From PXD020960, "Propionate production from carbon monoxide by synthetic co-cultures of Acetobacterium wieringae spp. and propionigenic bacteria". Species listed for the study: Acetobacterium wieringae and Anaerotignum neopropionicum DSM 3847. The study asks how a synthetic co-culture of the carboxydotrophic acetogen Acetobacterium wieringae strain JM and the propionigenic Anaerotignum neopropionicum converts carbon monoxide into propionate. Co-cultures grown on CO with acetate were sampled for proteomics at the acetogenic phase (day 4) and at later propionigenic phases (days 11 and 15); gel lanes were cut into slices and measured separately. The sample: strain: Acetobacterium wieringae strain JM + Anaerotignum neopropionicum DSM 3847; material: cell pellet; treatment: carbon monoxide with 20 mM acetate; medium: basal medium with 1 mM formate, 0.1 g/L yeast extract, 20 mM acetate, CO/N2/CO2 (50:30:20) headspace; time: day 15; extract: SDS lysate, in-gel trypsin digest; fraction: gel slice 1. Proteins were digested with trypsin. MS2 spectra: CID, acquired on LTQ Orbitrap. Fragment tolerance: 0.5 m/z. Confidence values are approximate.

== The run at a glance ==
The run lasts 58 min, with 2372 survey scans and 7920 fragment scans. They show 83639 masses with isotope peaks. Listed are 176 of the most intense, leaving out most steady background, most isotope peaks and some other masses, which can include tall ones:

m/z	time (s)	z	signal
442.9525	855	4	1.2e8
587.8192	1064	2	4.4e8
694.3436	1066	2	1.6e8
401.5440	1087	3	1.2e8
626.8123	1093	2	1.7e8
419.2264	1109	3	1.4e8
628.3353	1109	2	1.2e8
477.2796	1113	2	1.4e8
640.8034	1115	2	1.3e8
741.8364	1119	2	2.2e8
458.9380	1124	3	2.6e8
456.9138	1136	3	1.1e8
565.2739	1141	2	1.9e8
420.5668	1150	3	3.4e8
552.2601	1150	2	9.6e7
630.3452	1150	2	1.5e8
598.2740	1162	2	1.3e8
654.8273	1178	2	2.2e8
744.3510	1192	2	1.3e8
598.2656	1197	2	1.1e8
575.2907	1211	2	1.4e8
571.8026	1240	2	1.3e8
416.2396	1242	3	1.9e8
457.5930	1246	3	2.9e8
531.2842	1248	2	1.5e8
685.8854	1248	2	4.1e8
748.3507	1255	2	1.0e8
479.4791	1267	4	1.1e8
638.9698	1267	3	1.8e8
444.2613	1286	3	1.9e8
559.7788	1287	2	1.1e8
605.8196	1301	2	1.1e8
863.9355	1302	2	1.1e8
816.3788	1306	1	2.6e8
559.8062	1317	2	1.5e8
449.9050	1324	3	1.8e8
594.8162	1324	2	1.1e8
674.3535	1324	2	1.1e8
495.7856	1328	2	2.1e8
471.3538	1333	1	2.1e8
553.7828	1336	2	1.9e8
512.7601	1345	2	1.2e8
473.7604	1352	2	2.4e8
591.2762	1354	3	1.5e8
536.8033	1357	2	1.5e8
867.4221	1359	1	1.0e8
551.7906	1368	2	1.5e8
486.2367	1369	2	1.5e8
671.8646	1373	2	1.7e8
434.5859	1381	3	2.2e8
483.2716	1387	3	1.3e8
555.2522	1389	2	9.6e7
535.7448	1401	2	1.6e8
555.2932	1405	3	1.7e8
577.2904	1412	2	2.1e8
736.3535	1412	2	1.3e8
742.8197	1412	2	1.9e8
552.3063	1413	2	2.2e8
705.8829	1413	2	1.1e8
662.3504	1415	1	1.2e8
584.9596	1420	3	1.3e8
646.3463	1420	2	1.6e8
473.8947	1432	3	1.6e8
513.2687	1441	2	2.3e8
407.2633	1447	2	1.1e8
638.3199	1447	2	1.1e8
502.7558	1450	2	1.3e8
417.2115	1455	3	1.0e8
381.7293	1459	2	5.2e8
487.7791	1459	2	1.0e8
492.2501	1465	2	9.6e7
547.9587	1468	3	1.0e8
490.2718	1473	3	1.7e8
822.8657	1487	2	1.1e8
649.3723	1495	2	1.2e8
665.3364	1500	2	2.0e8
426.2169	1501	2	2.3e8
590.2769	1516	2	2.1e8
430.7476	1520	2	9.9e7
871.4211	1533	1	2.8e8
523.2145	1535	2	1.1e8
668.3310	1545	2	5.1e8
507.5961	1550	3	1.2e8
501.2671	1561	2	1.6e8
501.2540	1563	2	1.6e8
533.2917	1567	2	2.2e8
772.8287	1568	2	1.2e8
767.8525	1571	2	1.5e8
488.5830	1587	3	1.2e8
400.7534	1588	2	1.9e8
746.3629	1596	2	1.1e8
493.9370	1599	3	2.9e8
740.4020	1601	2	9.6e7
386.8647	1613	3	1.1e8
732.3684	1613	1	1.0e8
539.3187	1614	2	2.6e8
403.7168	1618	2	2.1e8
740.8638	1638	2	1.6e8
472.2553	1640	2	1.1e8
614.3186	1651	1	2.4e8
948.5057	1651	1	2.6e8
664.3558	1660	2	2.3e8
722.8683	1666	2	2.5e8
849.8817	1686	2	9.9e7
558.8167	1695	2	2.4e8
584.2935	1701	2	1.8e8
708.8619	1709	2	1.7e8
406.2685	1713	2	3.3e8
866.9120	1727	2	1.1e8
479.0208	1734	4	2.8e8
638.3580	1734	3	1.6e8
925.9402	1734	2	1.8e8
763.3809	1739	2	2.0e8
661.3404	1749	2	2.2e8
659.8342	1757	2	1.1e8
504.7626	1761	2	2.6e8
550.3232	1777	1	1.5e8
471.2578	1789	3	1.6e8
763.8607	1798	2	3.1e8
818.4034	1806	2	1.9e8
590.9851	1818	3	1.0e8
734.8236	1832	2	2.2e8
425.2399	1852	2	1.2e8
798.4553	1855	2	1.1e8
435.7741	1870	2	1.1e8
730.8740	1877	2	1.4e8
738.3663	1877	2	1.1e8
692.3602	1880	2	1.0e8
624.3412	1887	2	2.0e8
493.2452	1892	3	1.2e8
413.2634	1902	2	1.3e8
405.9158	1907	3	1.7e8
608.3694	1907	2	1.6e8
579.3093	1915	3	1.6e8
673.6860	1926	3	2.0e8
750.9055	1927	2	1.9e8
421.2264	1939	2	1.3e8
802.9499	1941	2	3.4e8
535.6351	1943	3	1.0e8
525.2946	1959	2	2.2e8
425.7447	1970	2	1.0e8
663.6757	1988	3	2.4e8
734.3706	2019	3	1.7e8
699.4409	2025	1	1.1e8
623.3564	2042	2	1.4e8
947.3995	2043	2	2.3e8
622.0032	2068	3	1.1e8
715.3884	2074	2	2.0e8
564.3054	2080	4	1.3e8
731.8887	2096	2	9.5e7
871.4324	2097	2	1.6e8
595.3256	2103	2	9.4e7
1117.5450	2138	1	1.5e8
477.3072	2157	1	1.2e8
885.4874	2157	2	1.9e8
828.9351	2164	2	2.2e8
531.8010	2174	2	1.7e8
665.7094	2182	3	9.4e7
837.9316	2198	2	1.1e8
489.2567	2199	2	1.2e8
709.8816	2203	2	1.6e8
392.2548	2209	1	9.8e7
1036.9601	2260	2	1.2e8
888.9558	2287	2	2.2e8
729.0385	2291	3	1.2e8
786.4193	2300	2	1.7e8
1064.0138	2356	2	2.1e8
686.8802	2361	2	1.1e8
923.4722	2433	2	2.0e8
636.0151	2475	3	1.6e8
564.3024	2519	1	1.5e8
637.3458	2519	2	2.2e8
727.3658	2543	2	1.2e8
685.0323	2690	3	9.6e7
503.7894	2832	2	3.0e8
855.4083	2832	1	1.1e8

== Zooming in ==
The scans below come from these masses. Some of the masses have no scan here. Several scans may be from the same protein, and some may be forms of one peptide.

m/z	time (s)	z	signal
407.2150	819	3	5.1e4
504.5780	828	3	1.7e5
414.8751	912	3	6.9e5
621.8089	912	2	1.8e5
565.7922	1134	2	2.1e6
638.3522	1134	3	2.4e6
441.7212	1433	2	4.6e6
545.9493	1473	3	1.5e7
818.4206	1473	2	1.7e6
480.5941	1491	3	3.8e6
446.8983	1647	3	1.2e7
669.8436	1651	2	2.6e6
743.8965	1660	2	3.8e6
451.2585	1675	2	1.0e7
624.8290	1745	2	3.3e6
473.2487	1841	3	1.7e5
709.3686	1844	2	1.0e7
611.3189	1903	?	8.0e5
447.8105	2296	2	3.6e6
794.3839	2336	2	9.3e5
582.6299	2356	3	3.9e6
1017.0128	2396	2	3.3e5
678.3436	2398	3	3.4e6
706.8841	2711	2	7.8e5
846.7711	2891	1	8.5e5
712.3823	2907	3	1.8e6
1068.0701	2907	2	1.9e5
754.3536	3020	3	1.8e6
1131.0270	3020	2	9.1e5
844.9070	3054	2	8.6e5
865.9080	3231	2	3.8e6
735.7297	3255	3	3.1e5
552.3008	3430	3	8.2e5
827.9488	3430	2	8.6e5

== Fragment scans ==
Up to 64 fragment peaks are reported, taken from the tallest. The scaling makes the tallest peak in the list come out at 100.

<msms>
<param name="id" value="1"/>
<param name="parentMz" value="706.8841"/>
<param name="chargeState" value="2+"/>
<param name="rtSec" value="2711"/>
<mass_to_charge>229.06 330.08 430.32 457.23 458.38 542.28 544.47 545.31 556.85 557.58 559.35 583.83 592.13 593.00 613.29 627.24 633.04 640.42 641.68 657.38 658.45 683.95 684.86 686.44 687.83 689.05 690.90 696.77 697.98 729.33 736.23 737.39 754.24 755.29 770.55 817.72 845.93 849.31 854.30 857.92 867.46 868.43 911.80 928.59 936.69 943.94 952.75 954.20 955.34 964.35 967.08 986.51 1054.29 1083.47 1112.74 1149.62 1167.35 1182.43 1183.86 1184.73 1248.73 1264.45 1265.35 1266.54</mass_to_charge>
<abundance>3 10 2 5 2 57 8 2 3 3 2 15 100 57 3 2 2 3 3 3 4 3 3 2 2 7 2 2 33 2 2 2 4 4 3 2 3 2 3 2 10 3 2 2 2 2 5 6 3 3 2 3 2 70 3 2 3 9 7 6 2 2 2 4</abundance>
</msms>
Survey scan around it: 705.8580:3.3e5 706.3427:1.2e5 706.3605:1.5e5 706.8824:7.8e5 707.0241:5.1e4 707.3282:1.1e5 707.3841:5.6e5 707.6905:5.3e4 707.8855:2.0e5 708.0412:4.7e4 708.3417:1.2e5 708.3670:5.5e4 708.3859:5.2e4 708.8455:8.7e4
Assignment: DLTPEQAVEAIVK - 0.99
Protein: Electron transfer flavoprotein small subunit (acrB_3, A0A136WAU2, Anaerotignum neopropionicum)
Interpreted peaks: 430.32 = y4, 559.35 = y5, 658.45 = y6, 729.33 = y7, 986.51 = y9, 1083.47 = y10, 542.28 = y10^2, 330.08 = b3, 854.30 = b8, 1266.54 = b12, 583.83 = y11-18^2, 697.98 = precursor-18^2

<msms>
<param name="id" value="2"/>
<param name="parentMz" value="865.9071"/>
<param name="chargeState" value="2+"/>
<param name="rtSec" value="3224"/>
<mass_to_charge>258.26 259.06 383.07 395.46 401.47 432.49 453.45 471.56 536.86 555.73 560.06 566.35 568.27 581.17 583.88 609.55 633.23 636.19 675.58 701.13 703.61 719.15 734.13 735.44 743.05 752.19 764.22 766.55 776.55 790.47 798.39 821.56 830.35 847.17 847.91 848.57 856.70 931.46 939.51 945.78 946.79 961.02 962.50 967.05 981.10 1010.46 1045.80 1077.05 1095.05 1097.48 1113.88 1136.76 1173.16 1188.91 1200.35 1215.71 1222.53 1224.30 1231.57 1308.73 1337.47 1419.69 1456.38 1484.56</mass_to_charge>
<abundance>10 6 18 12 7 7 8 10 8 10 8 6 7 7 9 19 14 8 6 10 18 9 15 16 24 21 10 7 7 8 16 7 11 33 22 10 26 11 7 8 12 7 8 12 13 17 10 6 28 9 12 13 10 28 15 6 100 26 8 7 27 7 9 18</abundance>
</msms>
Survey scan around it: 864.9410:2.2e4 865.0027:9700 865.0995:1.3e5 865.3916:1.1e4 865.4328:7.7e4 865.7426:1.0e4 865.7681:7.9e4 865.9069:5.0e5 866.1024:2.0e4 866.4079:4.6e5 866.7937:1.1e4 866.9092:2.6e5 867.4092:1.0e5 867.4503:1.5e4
Assignment: VFFDPDFVEEMVEK - 0.90
Protein: Methyltransferase (mtgB, A0A5D0WHW4, Acetobacterium wieringae)
Interpreted peaks: 764.22 = y6, 1010.46 = y8, 1222.53 = y10, 1337.47 = y11, 1484.56 = y12, 743.05 = y12^2, 939.51 = a8, 856.70 = precursor-18^2

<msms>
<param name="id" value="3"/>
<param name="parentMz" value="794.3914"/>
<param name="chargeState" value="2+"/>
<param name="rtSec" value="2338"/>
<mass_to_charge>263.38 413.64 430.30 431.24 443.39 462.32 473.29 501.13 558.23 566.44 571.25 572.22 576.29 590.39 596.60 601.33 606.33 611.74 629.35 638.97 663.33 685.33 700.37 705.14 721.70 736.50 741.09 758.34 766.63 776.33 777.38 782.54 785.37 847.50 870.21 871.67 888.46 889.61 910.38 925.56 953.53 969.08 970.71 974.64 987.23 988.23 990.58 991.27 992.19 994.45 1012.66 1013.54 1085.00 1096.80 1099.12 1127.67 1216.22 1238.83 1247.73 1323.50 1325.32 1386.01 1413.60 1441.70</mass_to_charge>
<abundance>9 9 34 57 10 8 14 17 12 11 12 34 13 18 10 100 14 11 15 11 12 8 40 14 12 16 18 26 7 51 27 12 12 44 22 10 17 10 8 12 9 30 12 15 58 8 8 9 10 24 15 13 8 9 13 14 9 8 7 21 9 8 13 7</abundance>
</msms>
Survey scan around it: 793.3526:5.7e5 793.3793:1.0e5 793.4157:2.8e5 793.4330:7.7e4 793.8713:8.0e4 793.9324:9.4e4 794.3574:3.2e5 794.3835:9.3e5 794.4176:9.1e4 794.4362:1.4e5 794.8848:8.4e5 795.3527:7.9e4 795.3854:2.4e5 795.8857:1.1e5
Assignment: TYAEEFFVPEEVK - 0.90
Protein: Transketolase (tkt, A0A136WCQ8, Anaerotignum neopropionicum)
Interpreted peaks: 601.33 = y5, 700.37 = y6, 847.50 = y7, 994.45 = y8, 1323.50 = y11, 741.09 = b6, 888.46 = b7, 987.23 = b8, 1441.70 = b12, 576.29 = b5-18, 870.21 = b7-18, 785.37 = precursor-18^2, 889.61 = b7 M+1, 988.23 = b8 M+1

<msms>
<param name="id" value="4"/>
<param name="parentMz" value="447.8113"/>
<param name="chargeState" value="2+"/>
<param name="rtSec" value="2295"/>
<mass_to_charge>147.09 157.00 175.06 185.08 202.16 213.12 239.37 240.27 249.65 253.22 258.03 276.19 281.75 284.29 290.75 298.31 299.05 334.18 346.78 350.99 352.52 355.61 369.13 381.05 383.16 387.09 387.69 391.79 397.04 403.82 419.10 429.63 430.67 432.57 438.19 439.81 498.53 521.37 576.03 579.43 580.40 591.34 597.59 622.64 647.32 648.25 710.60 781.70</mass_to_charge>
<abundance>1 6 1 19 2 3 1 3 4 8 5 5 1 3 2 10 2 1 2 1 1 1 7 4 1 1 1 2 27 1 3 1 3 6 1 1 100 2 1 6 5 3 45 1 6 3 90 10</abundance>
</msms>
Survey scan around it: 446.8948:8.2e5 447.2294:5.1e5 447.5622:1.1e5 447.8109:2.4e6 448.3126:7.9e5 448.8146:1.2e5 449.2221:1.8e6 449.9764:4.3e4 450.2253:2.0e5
Assignment: IAIVPILR - 0.99
Protein: Uracil phosphoribosyltransferase (upp, A0A136WBB2, Anaerotignum neopropionicum)
Interpreted peaks: 498.53 = y4, 597.59 = y5, 710.60 = y6, 781.70 = y7, 185.08 = b2, 298.31 = b3, 397.04 = b4

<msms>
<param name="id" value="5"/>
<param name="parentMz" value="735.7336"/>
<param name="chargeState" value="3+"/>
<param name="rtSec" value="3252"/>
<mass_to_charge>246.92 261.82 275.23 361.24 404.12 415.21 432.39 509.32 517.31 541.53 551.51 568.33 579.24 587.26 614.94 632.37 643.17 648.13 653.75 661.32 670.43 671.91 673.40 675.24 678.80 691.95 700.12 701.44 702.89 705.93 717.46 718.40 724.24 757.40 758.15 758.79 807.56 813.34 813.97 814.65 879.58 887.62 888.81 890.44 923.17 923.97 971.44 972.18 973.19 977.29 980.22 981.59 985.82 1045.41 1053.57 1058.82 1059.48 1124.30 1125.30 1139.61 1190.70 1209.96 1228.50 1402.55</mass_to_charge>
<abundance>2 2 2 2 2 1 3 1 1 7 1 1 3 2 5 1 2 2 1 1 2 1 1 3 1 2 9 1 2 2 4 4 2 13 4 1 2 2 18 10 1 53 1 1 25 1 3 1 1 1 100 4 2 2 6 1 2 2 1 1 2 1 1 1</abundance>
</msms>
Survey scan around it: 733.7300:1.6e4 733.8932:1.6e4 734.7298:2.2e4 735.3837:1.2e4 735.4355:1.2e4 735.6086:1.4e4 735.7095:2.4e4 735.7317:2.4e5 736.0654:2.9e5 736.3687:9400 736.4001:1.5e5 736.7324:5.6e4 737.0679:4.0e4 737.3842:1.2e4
Assignment: VFNAFLDGLFGPVNLNPDKK - 0.99
Protein: Uncharacterized protein (FXB42_01100, A0A5D0WVC3, Acetobacterium wieringae)
Interpreted peaks: 541.53 = y10^2, 614.94 = y11^2, 700.12 = y13^2, 757.40 = y14^2, 813.97 = y15^2, 887.62 = y16^2, 923.17 = y17^2, 980.22 = y18^2, 1053.57 = y19^2, 702.89 = y19^3, 432.39 = b4, 579.24 = b5, 807.56 = b7, 1124.30 = b10, 675.24 = b6-17, 1125.30 = b10 M+1

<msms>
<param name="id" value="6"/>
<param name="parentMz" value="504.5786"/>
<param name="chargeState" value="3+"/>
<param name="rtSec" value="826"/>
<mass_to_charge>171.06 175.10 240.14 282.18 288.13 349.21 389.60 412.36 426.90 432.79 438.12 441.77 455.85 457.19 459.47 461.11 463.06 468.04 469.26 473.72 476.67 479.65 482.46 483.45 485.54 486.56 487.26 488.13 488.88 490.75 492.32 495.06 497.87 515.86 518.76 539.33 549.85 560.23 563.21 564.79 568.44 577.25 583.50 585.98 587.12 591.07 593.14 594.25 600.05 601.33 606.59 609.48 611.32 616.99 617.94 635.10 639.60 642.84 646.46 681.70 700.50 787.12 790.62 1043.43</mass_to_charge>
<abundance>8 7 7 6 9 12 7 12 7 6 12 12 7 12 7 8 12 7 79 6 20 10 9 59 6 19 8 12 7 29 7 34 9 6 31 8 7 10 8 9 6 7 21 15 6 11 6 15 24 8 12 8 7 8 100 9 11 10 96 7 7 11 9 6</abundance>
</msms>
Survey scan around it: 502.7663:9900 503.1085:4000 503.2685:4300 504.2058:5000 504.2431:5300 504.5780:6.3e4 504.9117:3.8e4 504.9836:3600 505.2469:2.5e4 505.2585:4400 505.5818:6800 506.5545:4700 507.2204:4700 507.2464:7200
Assignment: FM[Oxidation]VDDEIAGMVLR - 0.95
Protein: Methyltransferase (mtgB, A0A5D0WHW4, Acetobacterium wieringae)
Interpreted peaks: 175.10 = y1, 288.13 = y2, 646.46 = y6, 560.23 = y10^2, 609.48 = y11^2, 469.26 = b8^2, 497.87 = b9^2, 563.21 = b10^2, 488.88 = b9-18^2

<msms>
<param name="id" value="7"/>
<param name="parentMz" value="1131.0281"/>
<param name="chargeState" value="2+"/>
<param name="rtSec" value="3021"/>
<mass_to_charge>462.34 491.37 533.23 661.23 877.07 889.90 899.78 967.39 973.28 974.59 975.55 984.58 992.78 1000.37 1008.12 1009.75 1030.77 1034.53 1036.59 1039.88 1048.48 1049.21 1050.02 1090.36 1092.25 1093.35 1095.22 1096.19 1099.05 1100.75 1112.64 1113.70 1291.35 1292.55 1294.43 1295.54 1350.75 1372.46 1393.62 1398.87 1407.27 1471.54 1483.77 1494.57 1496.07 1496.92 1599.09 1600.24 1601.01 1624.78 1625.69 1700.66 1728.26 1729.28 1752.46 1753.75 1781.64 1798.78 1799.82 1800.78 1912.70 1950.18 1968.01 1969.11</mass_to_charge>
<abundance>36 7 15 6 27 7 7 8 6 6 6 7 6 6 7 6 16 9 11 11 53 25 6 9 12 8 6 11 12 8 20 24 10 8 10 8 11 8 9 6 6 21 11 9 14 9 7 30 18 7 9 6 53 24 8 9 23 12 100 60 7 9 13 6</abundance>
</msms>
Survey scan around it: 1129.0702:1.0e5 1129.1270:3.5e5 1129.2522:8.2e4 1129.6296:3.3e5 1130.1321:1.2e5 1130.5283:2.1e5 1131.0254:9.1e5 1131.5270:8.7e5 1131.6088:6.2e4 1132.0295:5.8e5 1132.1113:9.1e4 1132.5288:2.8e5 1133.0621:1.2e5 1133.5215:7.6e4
Assignment: VFFDPDFVEEM[Oxidation]VEKAPAQF - 0.99
Protein: Methyltransferase (mtgB, A0A5D0WHW4, Acetobacterium wieringae)
Interpreted peaks: 462.34 = y4, 533.23 = y5, 661.23 = y6, 1036.59 = y9, 1294.43 = y11, 1393.62 = y12, 877.07 = y15^2, 1008.12 = y17^2, 967.39 = b8, 1372.46 = b11, 1471.54 = b12, 1799.82 = b15, 1968.01 = b17, 984.58 = b17^2, 1048.48 = b18^2, 491.37 = b4-18, 1781.64 = b15-18, 1295.54 = y11 M+1, 1800.78 = b15 M+1, 1969.11 = b17 M+1

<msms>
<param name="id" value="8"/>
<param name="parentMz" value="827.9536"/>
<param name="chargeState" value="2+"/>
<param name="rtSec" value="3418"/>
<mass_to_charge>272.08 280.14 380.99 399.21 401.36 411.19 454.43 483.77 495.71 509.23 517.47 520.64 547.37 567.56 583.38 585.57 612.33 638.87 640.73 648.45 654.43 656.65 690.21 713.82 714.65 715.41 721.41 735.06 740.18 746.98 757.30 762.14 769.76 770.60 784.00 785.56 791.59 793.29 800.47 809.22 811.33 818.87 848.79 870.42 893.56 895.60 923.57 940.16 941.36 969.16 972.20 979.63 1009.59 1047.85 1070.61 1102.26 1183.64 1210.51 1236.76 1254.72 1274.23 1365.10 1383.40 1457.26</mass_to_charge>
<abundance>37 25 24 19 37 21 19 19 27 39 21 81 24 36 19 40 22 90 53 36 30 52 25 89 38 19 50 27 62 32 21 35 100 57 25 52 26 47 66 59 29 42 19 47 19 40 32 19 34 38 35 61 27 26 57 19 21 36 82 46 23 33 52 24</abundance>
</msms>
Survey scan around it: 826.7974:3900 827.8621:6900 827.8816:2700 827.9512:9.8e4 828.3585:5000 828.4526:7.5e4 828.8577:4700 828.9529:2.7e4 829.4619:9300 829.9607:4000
Assignment: TPC[Carbamidomethyl]LLTAIAELAEPR - 0.90
Protein: Electron transfer flavoprotein small subunit (acrB_3, A0A136WAU2, Anaerotignum neopropionicum)
Interpreted peaks: 272.08 = y2, 401.36 = y3, 785.56 = y7, 1070.61 = y10, 757.30 = b7, 870.42 = b8, 941.36 = b9, 1254.72 = b12, 583.38 = y11-18^2, 923.57 = b9-18, 454.43 = b4-18 or y4-18, 585.57 = y5 or b5, 1183.64 = y11 or b11, 818.87 = precursor-18^2

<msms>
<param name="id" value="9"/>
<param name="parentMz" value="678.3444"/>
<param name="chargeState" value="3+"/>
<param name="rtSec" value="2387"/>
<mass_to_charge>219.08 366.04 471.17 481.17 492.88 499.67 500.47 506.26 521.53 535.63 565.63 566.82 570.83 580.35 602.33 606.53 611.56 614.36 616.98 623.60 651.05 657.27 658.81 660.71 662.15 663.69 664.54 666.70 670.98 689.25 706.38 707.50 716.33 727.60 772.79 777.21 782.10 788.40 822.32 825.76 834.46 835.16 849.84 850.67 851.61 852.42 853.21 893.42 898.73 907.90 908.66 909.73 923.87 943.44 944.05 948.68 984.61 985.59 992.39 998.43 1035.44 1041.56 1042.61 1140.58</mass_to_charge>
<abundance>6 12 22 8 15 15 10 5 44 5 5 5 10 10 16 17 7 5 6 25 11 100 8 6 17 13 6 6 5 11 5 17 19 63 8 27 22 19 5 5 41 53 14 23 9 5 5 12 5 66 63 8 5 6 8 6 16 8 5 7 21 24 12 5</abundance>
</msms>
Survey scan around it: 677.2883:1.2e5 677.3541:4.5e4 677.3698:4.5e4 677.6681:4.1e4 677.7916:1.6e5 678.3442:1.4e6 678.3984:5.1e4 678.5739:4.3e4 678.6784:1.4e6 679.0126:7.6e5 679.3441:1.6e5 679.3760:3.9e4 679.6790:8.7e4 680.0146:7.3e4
Assignment: M[Oxidation]AFDVIEAVGPGGHFLTQK - 0.99
Protein: Methyltransferase (mtgB, A0A5D0WHW4, Acetobacterium wieringae)
Interpreted peaks: 984.61 = y9, 492.88 = y9^2, 1041.56 = y10, 521.53 = y10^2, 1140.58 = y11, 570.83 = y11^2, 606.53 = y12^2, 670.98 = y13^2, 727.60 = y14^2, 777.21 = y15^2, 834.46 = y16^2, 907.90 = y17^2, 943.44 = y18^2, 219.08 = b2, 366.04 = b3, 481.17 = b4, 580.35 = b5, 822.32 = b7, 893.42 = b8, 992.39 = b9, 602.33 = b12^2, 772.79 = b15^2, 985.59 = y9 M+1, 1042.61 = y10 M+1

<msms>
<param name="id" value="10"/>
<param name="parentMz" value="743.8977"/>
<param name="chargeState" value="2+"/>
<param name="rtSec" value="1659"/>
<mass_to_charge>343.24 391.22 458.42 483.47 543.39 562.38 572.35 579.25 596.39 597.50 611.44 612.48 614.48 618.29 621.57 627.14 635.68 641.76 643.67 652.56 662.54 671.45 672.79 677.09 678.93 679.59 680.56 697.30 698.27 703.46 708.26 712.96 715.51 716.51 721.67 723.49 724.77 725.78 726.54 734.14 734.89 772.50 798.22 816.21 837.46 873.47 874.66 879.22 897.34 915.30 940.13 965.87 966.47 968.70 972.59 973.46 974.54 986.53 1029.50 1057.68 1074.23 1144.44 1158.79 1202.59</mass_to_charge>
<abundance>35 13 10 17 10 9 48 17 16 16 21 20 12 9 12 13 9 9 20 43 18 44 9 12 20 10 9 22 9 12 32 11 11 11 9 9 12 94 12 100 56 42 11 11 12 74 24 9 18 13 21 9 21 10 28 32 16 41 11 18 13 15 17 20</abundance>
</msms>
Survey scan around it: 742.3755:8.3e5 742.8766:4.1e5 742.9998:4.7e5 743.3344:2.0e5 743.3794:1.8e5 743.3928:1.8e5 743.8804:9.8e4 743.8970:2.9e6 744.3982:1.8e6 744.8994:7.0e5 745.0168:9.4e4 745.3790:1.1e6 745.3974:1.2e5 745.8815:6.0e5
Assignment: TNLTALTTVNDPAR - 0.99
Protein: 3-oxoacyl-[acyl-carrier-protein] synthase 2 (fabF, A0A1F2PDR8, Acetobacterium wieringae)
Interpreted peaks: 343.24 = y3, 458.42 = y4, 572.35 = y5, 671.45 = y6, 772.50 = y7, 873.47 = y8, 986.53 = y9, 1057.68 = y10, 1158.79 = y11, 614.48 = b6, 715.51 = b7, 596.39 = b6-18, 734.89 = precursor-18^2, 874.66 = y8 M+1

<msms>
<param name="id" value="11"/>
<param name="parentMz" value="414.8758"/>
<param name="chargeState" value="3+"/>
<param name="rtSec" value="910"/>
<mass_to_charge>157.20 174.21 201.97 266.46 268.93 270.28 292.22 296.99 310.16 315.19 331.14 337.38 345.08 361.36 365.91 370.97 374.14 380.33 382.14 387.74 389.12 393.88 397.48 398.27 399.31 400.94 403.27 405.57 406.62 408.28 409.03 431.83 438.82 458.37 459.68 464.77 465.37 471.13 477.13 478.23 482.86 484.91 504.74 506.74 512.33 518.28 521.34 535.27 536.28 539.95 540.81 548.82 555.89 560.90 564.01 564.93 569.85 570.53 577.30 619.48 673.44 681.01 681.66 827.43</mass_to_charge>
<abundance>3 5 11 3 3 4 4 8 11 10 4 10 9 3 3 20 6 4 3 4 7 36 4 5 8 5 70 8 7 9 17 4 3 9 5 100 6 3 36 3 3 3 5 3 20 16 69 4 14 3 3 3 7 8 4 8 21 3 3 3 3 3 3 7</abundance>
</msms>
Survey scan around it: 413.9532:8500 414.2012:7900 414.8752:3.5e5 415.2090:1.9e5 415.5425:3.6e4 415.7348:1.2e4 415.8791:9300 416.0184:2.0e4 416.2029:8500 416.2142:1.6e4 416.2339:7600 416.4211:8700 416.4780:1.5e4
Assignment: NSLTPGHPEYK - 0.99
Protein: Transketolase (tkt, A0A136WCQ8, Anaerotignum neopropionicum)
Interpreted peaks: 310.16 = y2, 536.28 = y4, 673.44 = y5, 337.38 = y5^2, 827.43 = y7, 464.77 = y8^2, 521.34 = y9^2, 564.93 = y10^2, 201.97 = b2, 315.19 = b3, 548.82 = b10^2, 518.28 = y4-18, 512.33 = y9-18^2, 345.08 = b7-18^2, 393.88 = b8-18^2, 458.37 = b9-18^2, 409.03 = precursor-18^3

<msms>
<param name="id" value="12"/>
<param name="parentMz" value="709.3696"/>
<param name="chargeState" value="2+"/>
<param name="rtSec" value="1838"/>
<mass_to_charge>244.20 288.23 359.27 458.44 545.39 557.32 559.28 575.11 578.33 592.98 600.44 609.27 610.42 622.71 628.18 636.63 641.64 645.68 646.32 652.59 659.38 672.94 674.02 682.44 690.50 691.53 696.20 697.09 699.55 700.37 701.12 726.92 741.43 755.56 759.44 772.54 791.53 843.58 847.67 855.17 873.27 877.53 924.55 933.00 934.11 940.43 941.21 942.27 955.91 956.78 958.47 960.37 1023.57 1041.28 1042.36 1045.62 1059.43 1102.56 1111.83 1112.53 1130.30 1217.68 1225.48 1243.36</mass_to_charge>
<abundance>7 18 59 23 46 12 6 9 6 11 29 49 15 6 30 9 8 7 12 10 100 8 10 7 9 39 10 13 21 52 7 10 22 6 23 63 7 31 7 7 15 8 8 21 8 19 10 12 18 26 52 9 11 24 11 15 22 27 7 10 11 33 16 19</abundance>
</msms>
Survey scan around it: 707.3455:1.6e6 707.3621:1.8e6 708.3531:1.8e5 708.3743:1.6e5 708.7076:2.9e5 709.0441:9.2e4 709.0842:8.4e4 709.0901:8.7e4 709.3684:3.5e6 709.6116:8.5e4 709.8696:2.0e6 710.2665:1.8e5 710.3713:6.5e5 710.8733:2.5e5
Assignment: SLDGSDALNSVALR - 0.99
Protein: Leucine-, isoleucine-, valine-, threonine-, and alanine-binding protein (braC_1, A0A136WHP6, Anaerotignum neopropionicum)
Interpreted peaks: 359.27 = y3, 458.44 = y4, 545.39 = y5, 659.38 = y6, 772.54 = y7, 843.58 = y8, 958.47 = y9, 1045.62 = y10, 1102.56 = y11, 1217.68 = y12, 609.27 = y12^2, 575.11 = b6, 646.32 = b7, 759.44 = b8, 873.27 = b9, 960.37 = b10, 1059.43 = b11, 755.56 = y7-17, 557.32 = b6-18, 628.18 = b7-18, 741.43 = b8-18, 1112.53 = b12-18, 1225.48 = b13-18, 288.23 = y2 or a3, 700.37 = precursor-18^2

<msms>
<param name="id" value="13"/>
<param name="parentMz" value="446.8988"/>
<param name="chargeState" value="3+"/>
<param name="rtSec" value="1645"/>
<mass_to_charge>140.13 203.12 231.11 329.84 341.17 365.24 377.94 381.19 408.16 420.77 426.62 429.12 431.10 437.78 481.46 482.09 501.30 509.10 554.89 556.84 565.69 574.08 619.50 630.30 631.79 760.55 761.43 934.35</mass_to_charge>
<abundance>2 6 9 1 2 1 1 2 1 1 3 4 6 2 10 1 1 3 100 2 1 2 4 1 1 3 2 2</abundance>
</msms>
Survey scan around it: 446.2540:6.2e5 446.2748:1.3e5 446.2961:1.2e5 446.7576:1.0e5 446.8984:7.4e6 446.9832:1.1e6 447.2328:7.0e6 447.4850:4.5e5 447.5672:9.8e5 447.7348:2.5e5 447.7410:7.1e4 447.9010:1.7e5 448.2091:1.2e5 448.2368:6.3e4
Assignment: TEFFRPALSDR - 0.99
Protein: Methyltransferase (mtgB, A0A5D0WHW4, Acetobacterium wieringae)
Interpreted peaks: 481.46 = y8^2, 554.89 = y9^2, 619.50 = y10^2, 231.11 = b2, 341.17 = b5^2, 203.12 = a2

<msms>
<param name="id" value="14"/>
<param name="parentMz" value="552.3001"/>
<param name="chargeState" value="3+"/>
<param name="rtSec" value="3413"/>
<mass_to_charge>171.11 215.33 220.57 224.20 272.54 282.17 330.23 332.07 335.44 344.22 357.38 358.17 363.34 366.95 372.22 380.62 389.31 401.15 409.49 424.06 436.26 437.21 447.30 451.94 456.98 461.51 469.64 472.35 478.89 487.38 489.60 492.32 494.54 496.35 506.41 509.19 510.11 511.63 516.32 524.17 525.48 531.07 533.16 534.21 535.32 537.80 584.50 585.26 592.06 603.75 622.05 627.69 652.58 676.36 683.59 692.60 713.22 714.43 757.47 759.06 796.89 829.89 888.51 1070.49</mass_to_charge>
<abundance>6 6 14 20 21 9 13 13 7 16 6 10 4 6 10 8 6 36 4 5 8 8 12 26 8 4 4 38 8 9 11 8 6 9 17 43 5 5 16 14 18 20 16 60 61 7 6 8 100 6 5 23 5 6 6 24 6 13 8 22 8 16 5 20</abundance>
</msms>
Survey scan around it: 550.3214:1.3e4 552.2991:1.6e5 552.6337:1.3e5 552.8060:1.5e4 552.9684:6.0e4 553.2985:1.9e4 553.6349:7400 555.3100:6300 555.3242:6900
Assignment: TPC[Carbamidomethyl]LLTAIAELAEPR - 0.98
Protein: Electron transfer flavoprotein small subunit (acrB_3, A0A136WAU2, Anaerotignum neopropionicum)
Interpreted peaks: 401.15 = y3, 472.35 = y4, 714.43 = y6, 757.47 = b7, 692.60 = b13^2, 683.59 = b13-18^2, 171.11 = a2, 535.32 = y10^2 or b10^2, 585.26 = b5 or y5, 592.06 = y11^2 or b11^2, 1070.49 = y10 or b10

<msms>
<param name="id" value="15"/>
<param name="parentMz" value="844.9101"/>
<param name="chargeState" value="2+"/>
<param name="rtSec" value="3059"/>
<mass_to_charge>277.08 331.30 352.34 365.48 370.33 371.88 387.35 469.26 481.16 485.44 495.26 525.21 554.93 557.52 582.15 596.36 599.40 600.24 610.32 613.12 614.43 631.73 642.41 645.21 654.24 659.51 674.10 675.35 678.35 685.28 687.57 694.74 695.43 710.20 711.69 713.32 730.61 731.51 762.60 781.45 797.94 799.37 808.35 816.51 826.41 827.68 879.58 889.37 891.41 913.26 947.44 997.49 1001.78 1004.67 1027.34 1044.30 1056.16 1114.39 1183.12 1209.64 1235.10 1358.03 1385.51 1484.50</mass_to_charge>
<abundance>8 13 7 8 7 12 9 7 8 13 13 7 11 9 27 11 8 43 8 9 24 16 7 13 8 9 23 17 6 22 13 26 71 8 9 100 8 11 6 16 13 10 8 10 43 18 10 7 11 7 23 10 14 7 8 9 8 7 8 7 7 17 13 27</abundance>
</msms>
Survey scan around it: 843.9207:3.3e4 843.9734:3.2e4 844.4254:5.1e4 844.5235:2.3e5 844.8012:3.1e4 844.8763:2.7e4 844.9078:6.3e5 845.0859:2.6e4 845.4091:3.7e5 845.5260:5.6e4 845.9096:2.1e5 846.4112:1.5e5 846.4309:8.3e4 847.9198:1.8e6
Assignment: DIMDAVDEIGADISPK - 0.90
Protein: Aminopyrimidine aminohydrolase (tenA, A0A136WI61, Anaerotignum neopropionicum)
Interpreted peaks: 331.30 = y3, 687.57 = y7, 645.21 = b6, 889.37 = b8

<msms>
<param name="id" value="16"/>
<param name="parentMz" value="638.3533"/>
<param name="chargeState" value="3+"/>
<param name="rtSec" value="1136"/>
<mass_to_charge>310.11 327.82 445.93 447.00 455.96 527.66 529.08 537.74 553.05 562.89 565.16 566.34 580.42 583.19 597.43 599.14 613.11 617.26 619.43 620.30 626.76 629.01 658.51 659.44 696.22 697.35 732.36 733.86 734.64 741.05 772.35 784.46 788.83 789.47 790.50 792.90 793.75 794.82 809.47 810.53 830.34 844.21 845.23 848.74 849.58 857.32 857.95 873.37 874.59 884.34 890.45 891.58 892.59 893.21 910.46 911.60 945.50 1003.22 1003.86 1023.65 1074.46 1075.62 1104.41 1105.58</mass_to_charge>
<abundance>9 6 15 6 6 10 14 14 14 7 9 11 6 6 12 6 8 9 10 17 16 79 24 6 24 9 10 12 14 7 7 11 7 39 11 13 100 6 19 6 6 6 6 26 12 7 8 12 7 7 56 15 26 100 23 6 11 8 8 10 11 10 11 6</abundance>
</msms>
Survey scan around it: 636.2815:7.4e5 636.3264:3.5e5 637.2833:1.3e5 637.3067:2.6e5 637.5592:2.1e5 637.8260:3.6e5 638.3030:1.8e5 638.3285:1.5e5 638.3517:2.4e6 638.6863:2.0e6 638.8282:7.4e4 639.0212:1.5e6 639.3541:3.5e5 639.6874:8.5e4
Assignment: KAQPGDVITITGNNAASKK - 0.99
Protein: Sulfurtransferase TusA family protein (FXB42_13675, A0A5D0WIB9, Acetobacterium wieringae)
Interpreted peaks: 732.36 = y7, 789.47 = y8, 890.45 = y9, 445.93 = y9^2, 1104.41 = y11, 553.05 = y11^2, 793.75 = y16^2, 857.32 = y17^2, 893.21 = y18^2, 597.43 = b6, 696.22 = b7, 809.47 = b8, 910.46 = b9, 455.96 = b9^2, 1023.65 = b10, 562.89 = b11^2, 741.05 = b15^2, 772.35 = y8-17, 310.11 = b3-18 or y6^2, 697.35 = b7 M+1, 790.50 = y8 M+1, 810.53 = b8 M+1, 891.58 = y9 M+1, 911.60 = b9 M+1, 1105.58 = y11 M+1

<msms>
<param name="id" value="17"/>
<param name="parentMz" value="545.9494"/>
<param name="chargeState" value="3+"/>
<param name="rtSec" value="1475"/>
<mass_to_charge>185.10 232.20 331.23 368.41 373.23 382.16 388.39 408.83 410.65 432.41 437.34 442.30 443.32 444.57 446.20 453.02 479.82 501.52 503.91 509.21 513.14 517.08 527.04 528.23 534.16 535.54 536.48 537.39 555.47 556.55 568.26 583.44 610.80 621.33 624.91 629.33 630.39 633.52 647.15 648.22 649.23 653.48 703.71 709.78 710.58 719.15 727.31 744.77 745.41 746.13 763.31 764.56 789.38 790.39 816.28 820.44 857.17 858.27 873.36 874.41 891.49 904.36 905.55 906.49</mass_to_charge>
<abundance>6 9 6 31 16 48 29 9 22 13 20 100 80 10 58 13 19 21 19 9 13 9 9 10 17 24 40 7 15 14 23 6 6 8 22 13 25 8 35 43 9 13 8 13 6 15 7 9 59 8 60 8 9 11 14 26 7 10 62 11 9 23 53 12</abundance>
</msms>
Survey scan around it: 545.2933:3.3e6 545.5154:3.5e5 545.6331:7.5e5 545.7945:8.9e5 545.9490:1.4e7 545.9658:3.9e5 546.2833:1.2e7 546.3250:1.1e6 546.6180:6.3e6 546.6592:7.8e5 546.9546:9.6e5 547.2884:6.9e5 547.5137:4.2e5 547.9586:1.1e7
Assignment: ASAHGEPLGADEIGLAK - 0.99
Protein: Transketolase (tkt, A0A136WCQ8, Anaerotignum neopropionicum)
Interpreted peaks: 331.23 = y3, 388.39 = y4, 501.52 = y5, 630.39 = y6, 745.41 = y7, 816.28 = y8, 408.83 = y8^2, 873.36 = y9, 703.71 = y14^2, 763.31 = b8, 382.16 = b8^2, 820.44 = b9, 410.65 = b9^2, 891.49 = b10, 446.20 = b10^2, 503.91 = b11^2, 568.26 = b12^2, 624.91 = b13^2, 653.48 = b14^2, 709.78 = b15^2, 727.31 = y7-18, 373.23 = y7^2 or b8-18^2, 437.34 = y9^2 or b10-18^2, 874.41 = y9 M+1

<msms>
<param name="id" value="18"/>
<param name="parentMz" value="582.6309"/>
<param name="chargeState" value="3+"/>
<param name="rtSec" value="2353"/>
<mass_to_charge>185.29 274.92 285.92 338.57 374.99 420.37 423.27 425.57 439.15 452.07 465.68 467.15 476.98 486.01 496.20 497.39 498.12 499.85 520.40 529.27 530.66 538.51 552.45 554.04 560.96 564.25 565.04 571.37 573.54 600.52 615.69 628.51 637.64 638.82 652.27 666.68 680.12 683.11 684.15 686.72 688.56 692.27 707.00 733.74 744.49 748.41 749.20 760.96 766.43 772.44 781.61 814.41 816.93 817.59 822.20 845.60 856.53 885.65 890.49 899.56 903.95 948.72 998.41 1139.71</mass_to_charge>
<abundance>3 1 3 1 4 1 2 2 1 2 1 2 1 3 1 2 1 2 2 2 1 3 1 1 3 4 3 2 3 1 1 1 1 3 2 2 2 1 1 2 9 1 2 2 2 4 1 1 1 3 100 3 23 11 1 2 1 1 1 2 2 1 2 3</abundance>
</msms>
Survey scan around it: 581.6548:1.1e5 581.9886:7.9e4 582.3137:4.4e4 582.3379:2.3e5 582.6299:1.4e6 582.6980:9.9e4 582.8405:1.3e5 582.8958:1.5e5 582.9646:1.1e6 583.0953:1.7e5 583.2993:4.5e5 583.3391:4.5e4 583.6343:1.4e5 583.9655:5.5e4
Assignment: IAGEVHDFEPLDYIK - 0.99
Protein: 3-oxoacyl-[acyl-carrier-protein] synthase 2 (fabF, A0A1F2PDR8, Acetobacterium wieringae)
Interpreted peaks: 423.27 = y3, 538.51 = y4, 748.41 = y6, 374.99 = y6^2, 1139.71 = y9, 638.82 = y10^2, 688.56 = y11^2, 781.61 = y13^2, 816.93 = y14^2, 185.29 = b2, 998.41 = b9, 499.85 = b9^2, 772.44 = y13-18^2

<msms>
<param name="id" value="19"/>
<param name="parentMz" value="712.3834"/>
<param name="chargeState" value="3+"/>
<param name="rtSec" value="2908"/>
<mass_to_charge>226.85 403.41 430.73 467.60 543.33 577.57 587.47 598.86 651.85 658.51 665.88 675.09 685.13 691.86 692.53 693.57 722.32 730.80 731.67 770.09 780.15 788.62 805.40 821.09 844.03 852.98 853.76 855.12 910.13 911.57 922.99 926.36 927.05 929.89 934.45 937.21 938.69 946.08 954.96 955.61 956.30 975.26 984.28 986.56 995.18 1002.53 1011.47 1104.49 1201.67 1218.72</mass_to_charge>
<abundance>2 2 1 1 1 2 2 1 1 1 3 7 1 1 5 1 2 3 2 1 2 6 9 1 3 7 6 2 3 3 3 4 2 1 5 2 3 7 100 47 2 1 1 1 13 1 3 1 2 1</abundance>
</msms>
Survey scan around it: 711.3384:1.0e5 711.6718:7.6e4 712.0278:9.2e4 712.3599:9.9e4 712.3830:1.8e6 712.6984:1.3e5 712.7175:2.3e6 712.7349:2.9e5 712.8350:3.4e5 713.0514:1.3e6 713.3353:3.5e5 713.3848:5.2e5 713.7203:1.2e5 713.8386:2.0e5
Assignment: IIGFEDIKDGLELDM[Oxidation]IGLK - 0.99
Protein: Electron transfer flavoprotein small subunit (acrB_3, A0A136WAU2, Anaerotignum neopropionicum)
Interpreted peaks: 692.53 = y6, 805.40 = y7, 934.45 = y8, 730.80 = y13^2, 852.98 = y15^2, 926.36 = y16^2, 954.96 = y17^2, 1011.47 = y18^2, 1201.67 = b11, 910.13 = b16^2, 938.69 = b17^2, 995.18 = b18^2, 844.03 = y15-18^2, 946.08 = y17-18^2, 693.57 = y6 M+1

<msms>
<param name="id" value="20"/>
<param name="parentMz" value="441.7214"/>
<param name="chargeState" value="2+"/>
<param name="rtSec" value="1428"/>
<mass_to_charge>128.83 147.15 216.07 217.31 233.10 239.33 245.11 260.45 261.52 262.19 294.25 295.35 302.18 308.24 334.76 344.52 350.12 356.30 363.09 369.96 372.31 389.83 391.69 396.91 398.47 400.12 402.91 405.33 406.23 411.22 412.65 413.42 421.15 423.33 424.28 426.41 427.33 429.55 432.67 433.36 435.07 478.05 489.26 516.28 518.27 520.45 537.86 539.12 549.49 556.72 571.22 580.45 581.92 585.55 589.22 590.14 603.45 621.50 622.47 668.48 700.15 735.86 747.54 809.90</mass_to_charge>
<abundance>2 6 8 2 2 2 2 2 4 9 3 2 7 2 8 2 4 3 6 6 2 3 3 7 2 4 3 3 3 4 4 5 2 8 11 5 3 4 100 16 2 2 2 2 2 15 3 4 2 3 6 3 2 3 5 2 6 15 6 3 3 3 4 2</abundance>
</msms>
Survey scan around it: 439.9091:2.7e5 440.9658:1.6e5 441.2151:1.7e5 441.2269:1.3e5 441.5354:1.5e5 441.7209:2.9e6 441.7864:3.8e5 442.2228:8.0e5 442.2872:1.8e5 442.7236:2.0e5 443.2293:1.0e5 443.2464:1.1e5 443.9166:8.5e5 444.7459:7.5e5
Assignment: FNTPEFK - 0.75
Protein: Transketolase (tkt, A0A136WCQ8, Anaerotignum neopropionicum), if the peptide is right
Interpreted peaks: 147.15 = y1, 294.25 = y2, 423.33 = y3, 520.45 = y4, 621.50 = y5, 262.19 = b2, 363.09 = b3, 589.22 = b5, 405.33 = y3-18, 603.45 = y5-18, 432.67 = precursor-18^2, 590.14 = b5 M+1, 622.47 = y5 M+1

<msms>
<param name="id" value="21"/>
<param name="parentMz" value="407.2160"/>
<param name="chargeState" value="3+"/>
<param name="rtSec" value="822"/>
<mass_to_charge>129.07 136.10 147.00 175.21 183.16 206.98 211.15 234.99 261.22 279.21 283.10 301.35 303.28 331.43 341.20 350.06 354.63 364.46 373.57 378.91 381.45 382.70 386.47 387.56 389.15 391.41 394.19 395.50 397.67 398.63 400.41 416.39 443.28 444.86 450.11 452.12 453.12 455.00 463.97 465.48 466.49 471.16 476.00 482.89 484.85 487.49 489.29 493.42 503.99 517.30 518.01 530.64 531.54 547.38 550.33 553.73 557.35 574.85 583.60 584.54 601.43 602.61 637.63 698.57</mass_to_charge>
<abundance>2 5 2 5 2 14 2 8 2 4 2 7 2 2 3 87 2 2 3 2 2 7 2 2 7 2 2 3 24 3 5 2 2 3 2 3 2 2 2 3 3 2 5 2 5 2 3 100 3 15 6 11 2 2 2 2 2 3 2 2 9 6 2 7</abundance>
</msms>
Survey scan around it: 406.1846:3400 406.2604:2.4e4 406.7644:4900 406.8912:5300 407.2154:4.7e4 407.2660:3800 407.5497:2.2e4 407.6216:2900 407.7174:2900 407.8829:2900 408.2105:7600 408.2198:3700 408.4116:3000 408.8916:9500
Assignment: AYGEKNPELAK - 0.65
Protein: Transketolase (tkt, A0A136WCQ8, Anaerotignum neopropionicum), if the peptide is right
Interpreted peaks: 279.21 = y5^2, 400.41 = y7^2, 493.42 = y9^2, 574.85 = y10^2, 234.99 = b2, 206.98 = a2, 136.10 = imm(Y)

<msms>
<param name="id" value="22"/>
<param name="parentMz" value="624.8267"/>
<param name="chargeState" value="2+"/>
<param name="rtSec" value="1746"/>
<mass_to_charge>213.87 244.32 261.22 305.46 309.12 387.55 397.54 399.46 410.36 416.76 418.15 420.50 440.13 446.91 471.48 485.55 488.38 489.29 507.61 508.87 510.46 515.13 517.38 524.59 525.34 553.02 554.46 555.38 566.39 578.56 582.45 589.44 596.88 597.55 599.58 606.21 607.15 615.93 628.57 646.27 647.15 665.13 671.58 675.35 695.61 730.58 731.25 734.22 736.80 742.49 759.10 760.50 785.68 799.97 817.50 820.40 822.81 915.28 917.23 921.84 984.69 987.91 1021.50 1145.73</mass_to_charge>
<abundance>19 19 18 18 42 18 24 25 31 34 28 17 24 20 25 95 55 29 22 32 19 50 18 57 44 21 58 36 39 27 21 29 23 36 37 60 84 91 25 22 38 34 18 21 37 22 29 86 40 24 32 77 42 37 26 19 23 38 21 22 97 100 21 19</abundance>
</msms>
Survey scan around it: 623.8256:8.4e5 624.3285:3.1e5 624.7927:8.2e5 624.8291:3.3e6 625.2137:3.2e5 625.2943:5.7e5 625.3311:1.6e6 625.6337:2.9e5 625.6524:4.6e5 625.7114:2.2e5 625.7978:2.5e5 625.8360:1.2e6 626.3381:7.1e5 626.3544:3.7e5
Assignment: unknown

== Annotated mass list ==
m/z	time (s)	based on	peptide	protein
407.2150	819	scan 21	AYGEKNPELAK (uncertain)	tkt, if the peptide is right
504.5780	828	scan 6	FM[Oxidation]VDDEIAGMVLR	mtgB
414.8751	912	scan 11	NSLTPGHPEYK	tkt
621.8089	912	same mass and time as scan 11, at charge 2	NSLTPGHPEYK	tkt
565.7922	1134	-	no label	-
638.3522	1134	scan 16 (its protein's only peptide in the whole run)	KAQPGDVITITGNNAASKK	Sulfurtransferase TusA family protein (A0A5D0WIB9) (rests on one peptide)
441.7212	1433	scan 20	FNTPEFK (uncertain)	tkt, if the peptide is right
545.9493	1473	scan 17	ASAHGEPLGADEIGLAK	tkt
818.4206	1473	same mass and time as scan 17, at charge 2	ASAHGEPLGADEIGLAK	tkt
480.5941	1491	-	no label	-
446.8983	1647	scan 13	TEFFRPALSDR	mtgB
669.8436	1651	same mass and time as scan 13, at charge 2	TEFFRPALSDR	mtgB
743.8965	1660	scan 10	TNLTALTTVNDPAR	fabF
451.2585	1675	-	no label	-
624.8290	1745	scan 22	no label	-
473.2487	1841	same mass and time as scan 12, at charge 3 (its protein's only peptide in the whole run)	SLDGSDALNSVALR	Leucine-, isoleucine-, valine-, threonine-, and alanine-binding protein (A0A136WHP6) (rests on one peptide)
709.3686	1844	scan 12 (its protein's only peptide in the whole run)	SLDGSDALNSVALR	Leucine-, isoleucine-, valine-, threonine-, and alanine-binding protein (A0A136WHP6) (rests on one peptide)
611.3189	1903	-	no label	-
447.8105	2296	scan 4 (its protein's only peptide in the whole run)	IAIVPILR	upp (rests on one peptide)
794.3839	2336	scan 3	TYAEEFFVPEEVK	tkt
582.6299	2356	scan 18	IAGEVHDFEPLDYIK	fabF
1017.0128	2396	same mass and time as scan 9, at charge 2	M[Oxidation]AFDVIEAVGPGGHFLTQK	mtgB
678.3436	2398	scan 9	M[Oxidation]AFDVIEAVGPGGHFLTQK	mtgB
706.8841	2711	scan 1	DLTPEQAVEAIVK	Electron transfer flavoprotein small subunit (A0A136WAU2)
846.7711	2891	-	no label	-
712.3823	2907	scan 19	IIGFEDIKDGLELDM[Oxidation]IGLK	Electron transfer flavoprotein small subunit (A0A136WAU2)
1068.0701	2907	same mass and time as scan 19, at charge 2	IIGFEDIKDGLELDM[Oxidation]IGLK	Electron transfer flavoprotein small subunit (A0A136WAU2)
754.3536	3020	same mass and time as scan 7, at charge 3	VFFDPDFVEEM[Oxidation]VEKAPAQF	mtgB
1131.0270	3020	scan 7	VFFDPDFVEEM[Oxidation]VEKAPAQF	mtgB
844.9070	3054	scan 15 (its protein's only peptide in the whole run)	DIMDAVDEIGADISPK	tenA (rests on one peptide)
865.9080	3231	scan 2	VFFDPDFVEEMVEK	mtgB
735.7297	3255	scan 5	VFNAFLDGLFGPVNLNPDKK	Uncharacterized protein (A0A5D0WVC3)
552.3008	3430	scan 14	TPC[Carbamidomethyl]LLTAIAELAEPR	Electron transfer flavoprotein small subunit (A0A136WAU2)
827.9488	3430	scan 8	TPC[Carbamidomethyl]LLTAIAELAEPR	Electron transfer flavoprotein small subunit (A0A136WAU2)

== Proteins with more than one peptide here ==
- Scans 1, 8, 14 and 19: 3 peptides of Electron transfer flavoprotein small subunit (acrB_3, A0A136WAU2, Anaerotignum neopropionicum). These scans cover residues 171-185, 202-220 and 243-255 of its 263 residues.
- Scans 2, 6, 7, 9 and 13: 5 peptides of Methyltransferase (mtgB, A0A5D0WHW4, Acetobacterium wieringae). These scans cover residues 52-70, 361-373, 386-404 and 412-422 of its 476 residues.
- Scans 3, 11 and 17: 3 peptides of Transketolase (tkt, A0A136WCQ8, Anaerotignum neopropionicum). These scans cover residues 95-105, 258-274 and 280-292 of its 660 residues. Scans 20 and 21 may belong here too.
- Scans 10 and 18: 2 peptides of 3-oxoacyl-[acyl-carrier-protein] synthase 2 (fabF, A0A1F2PDR8, Acetobacterium wieringae). These scans cover residues 49-63 and 202-215 of its 412 residues.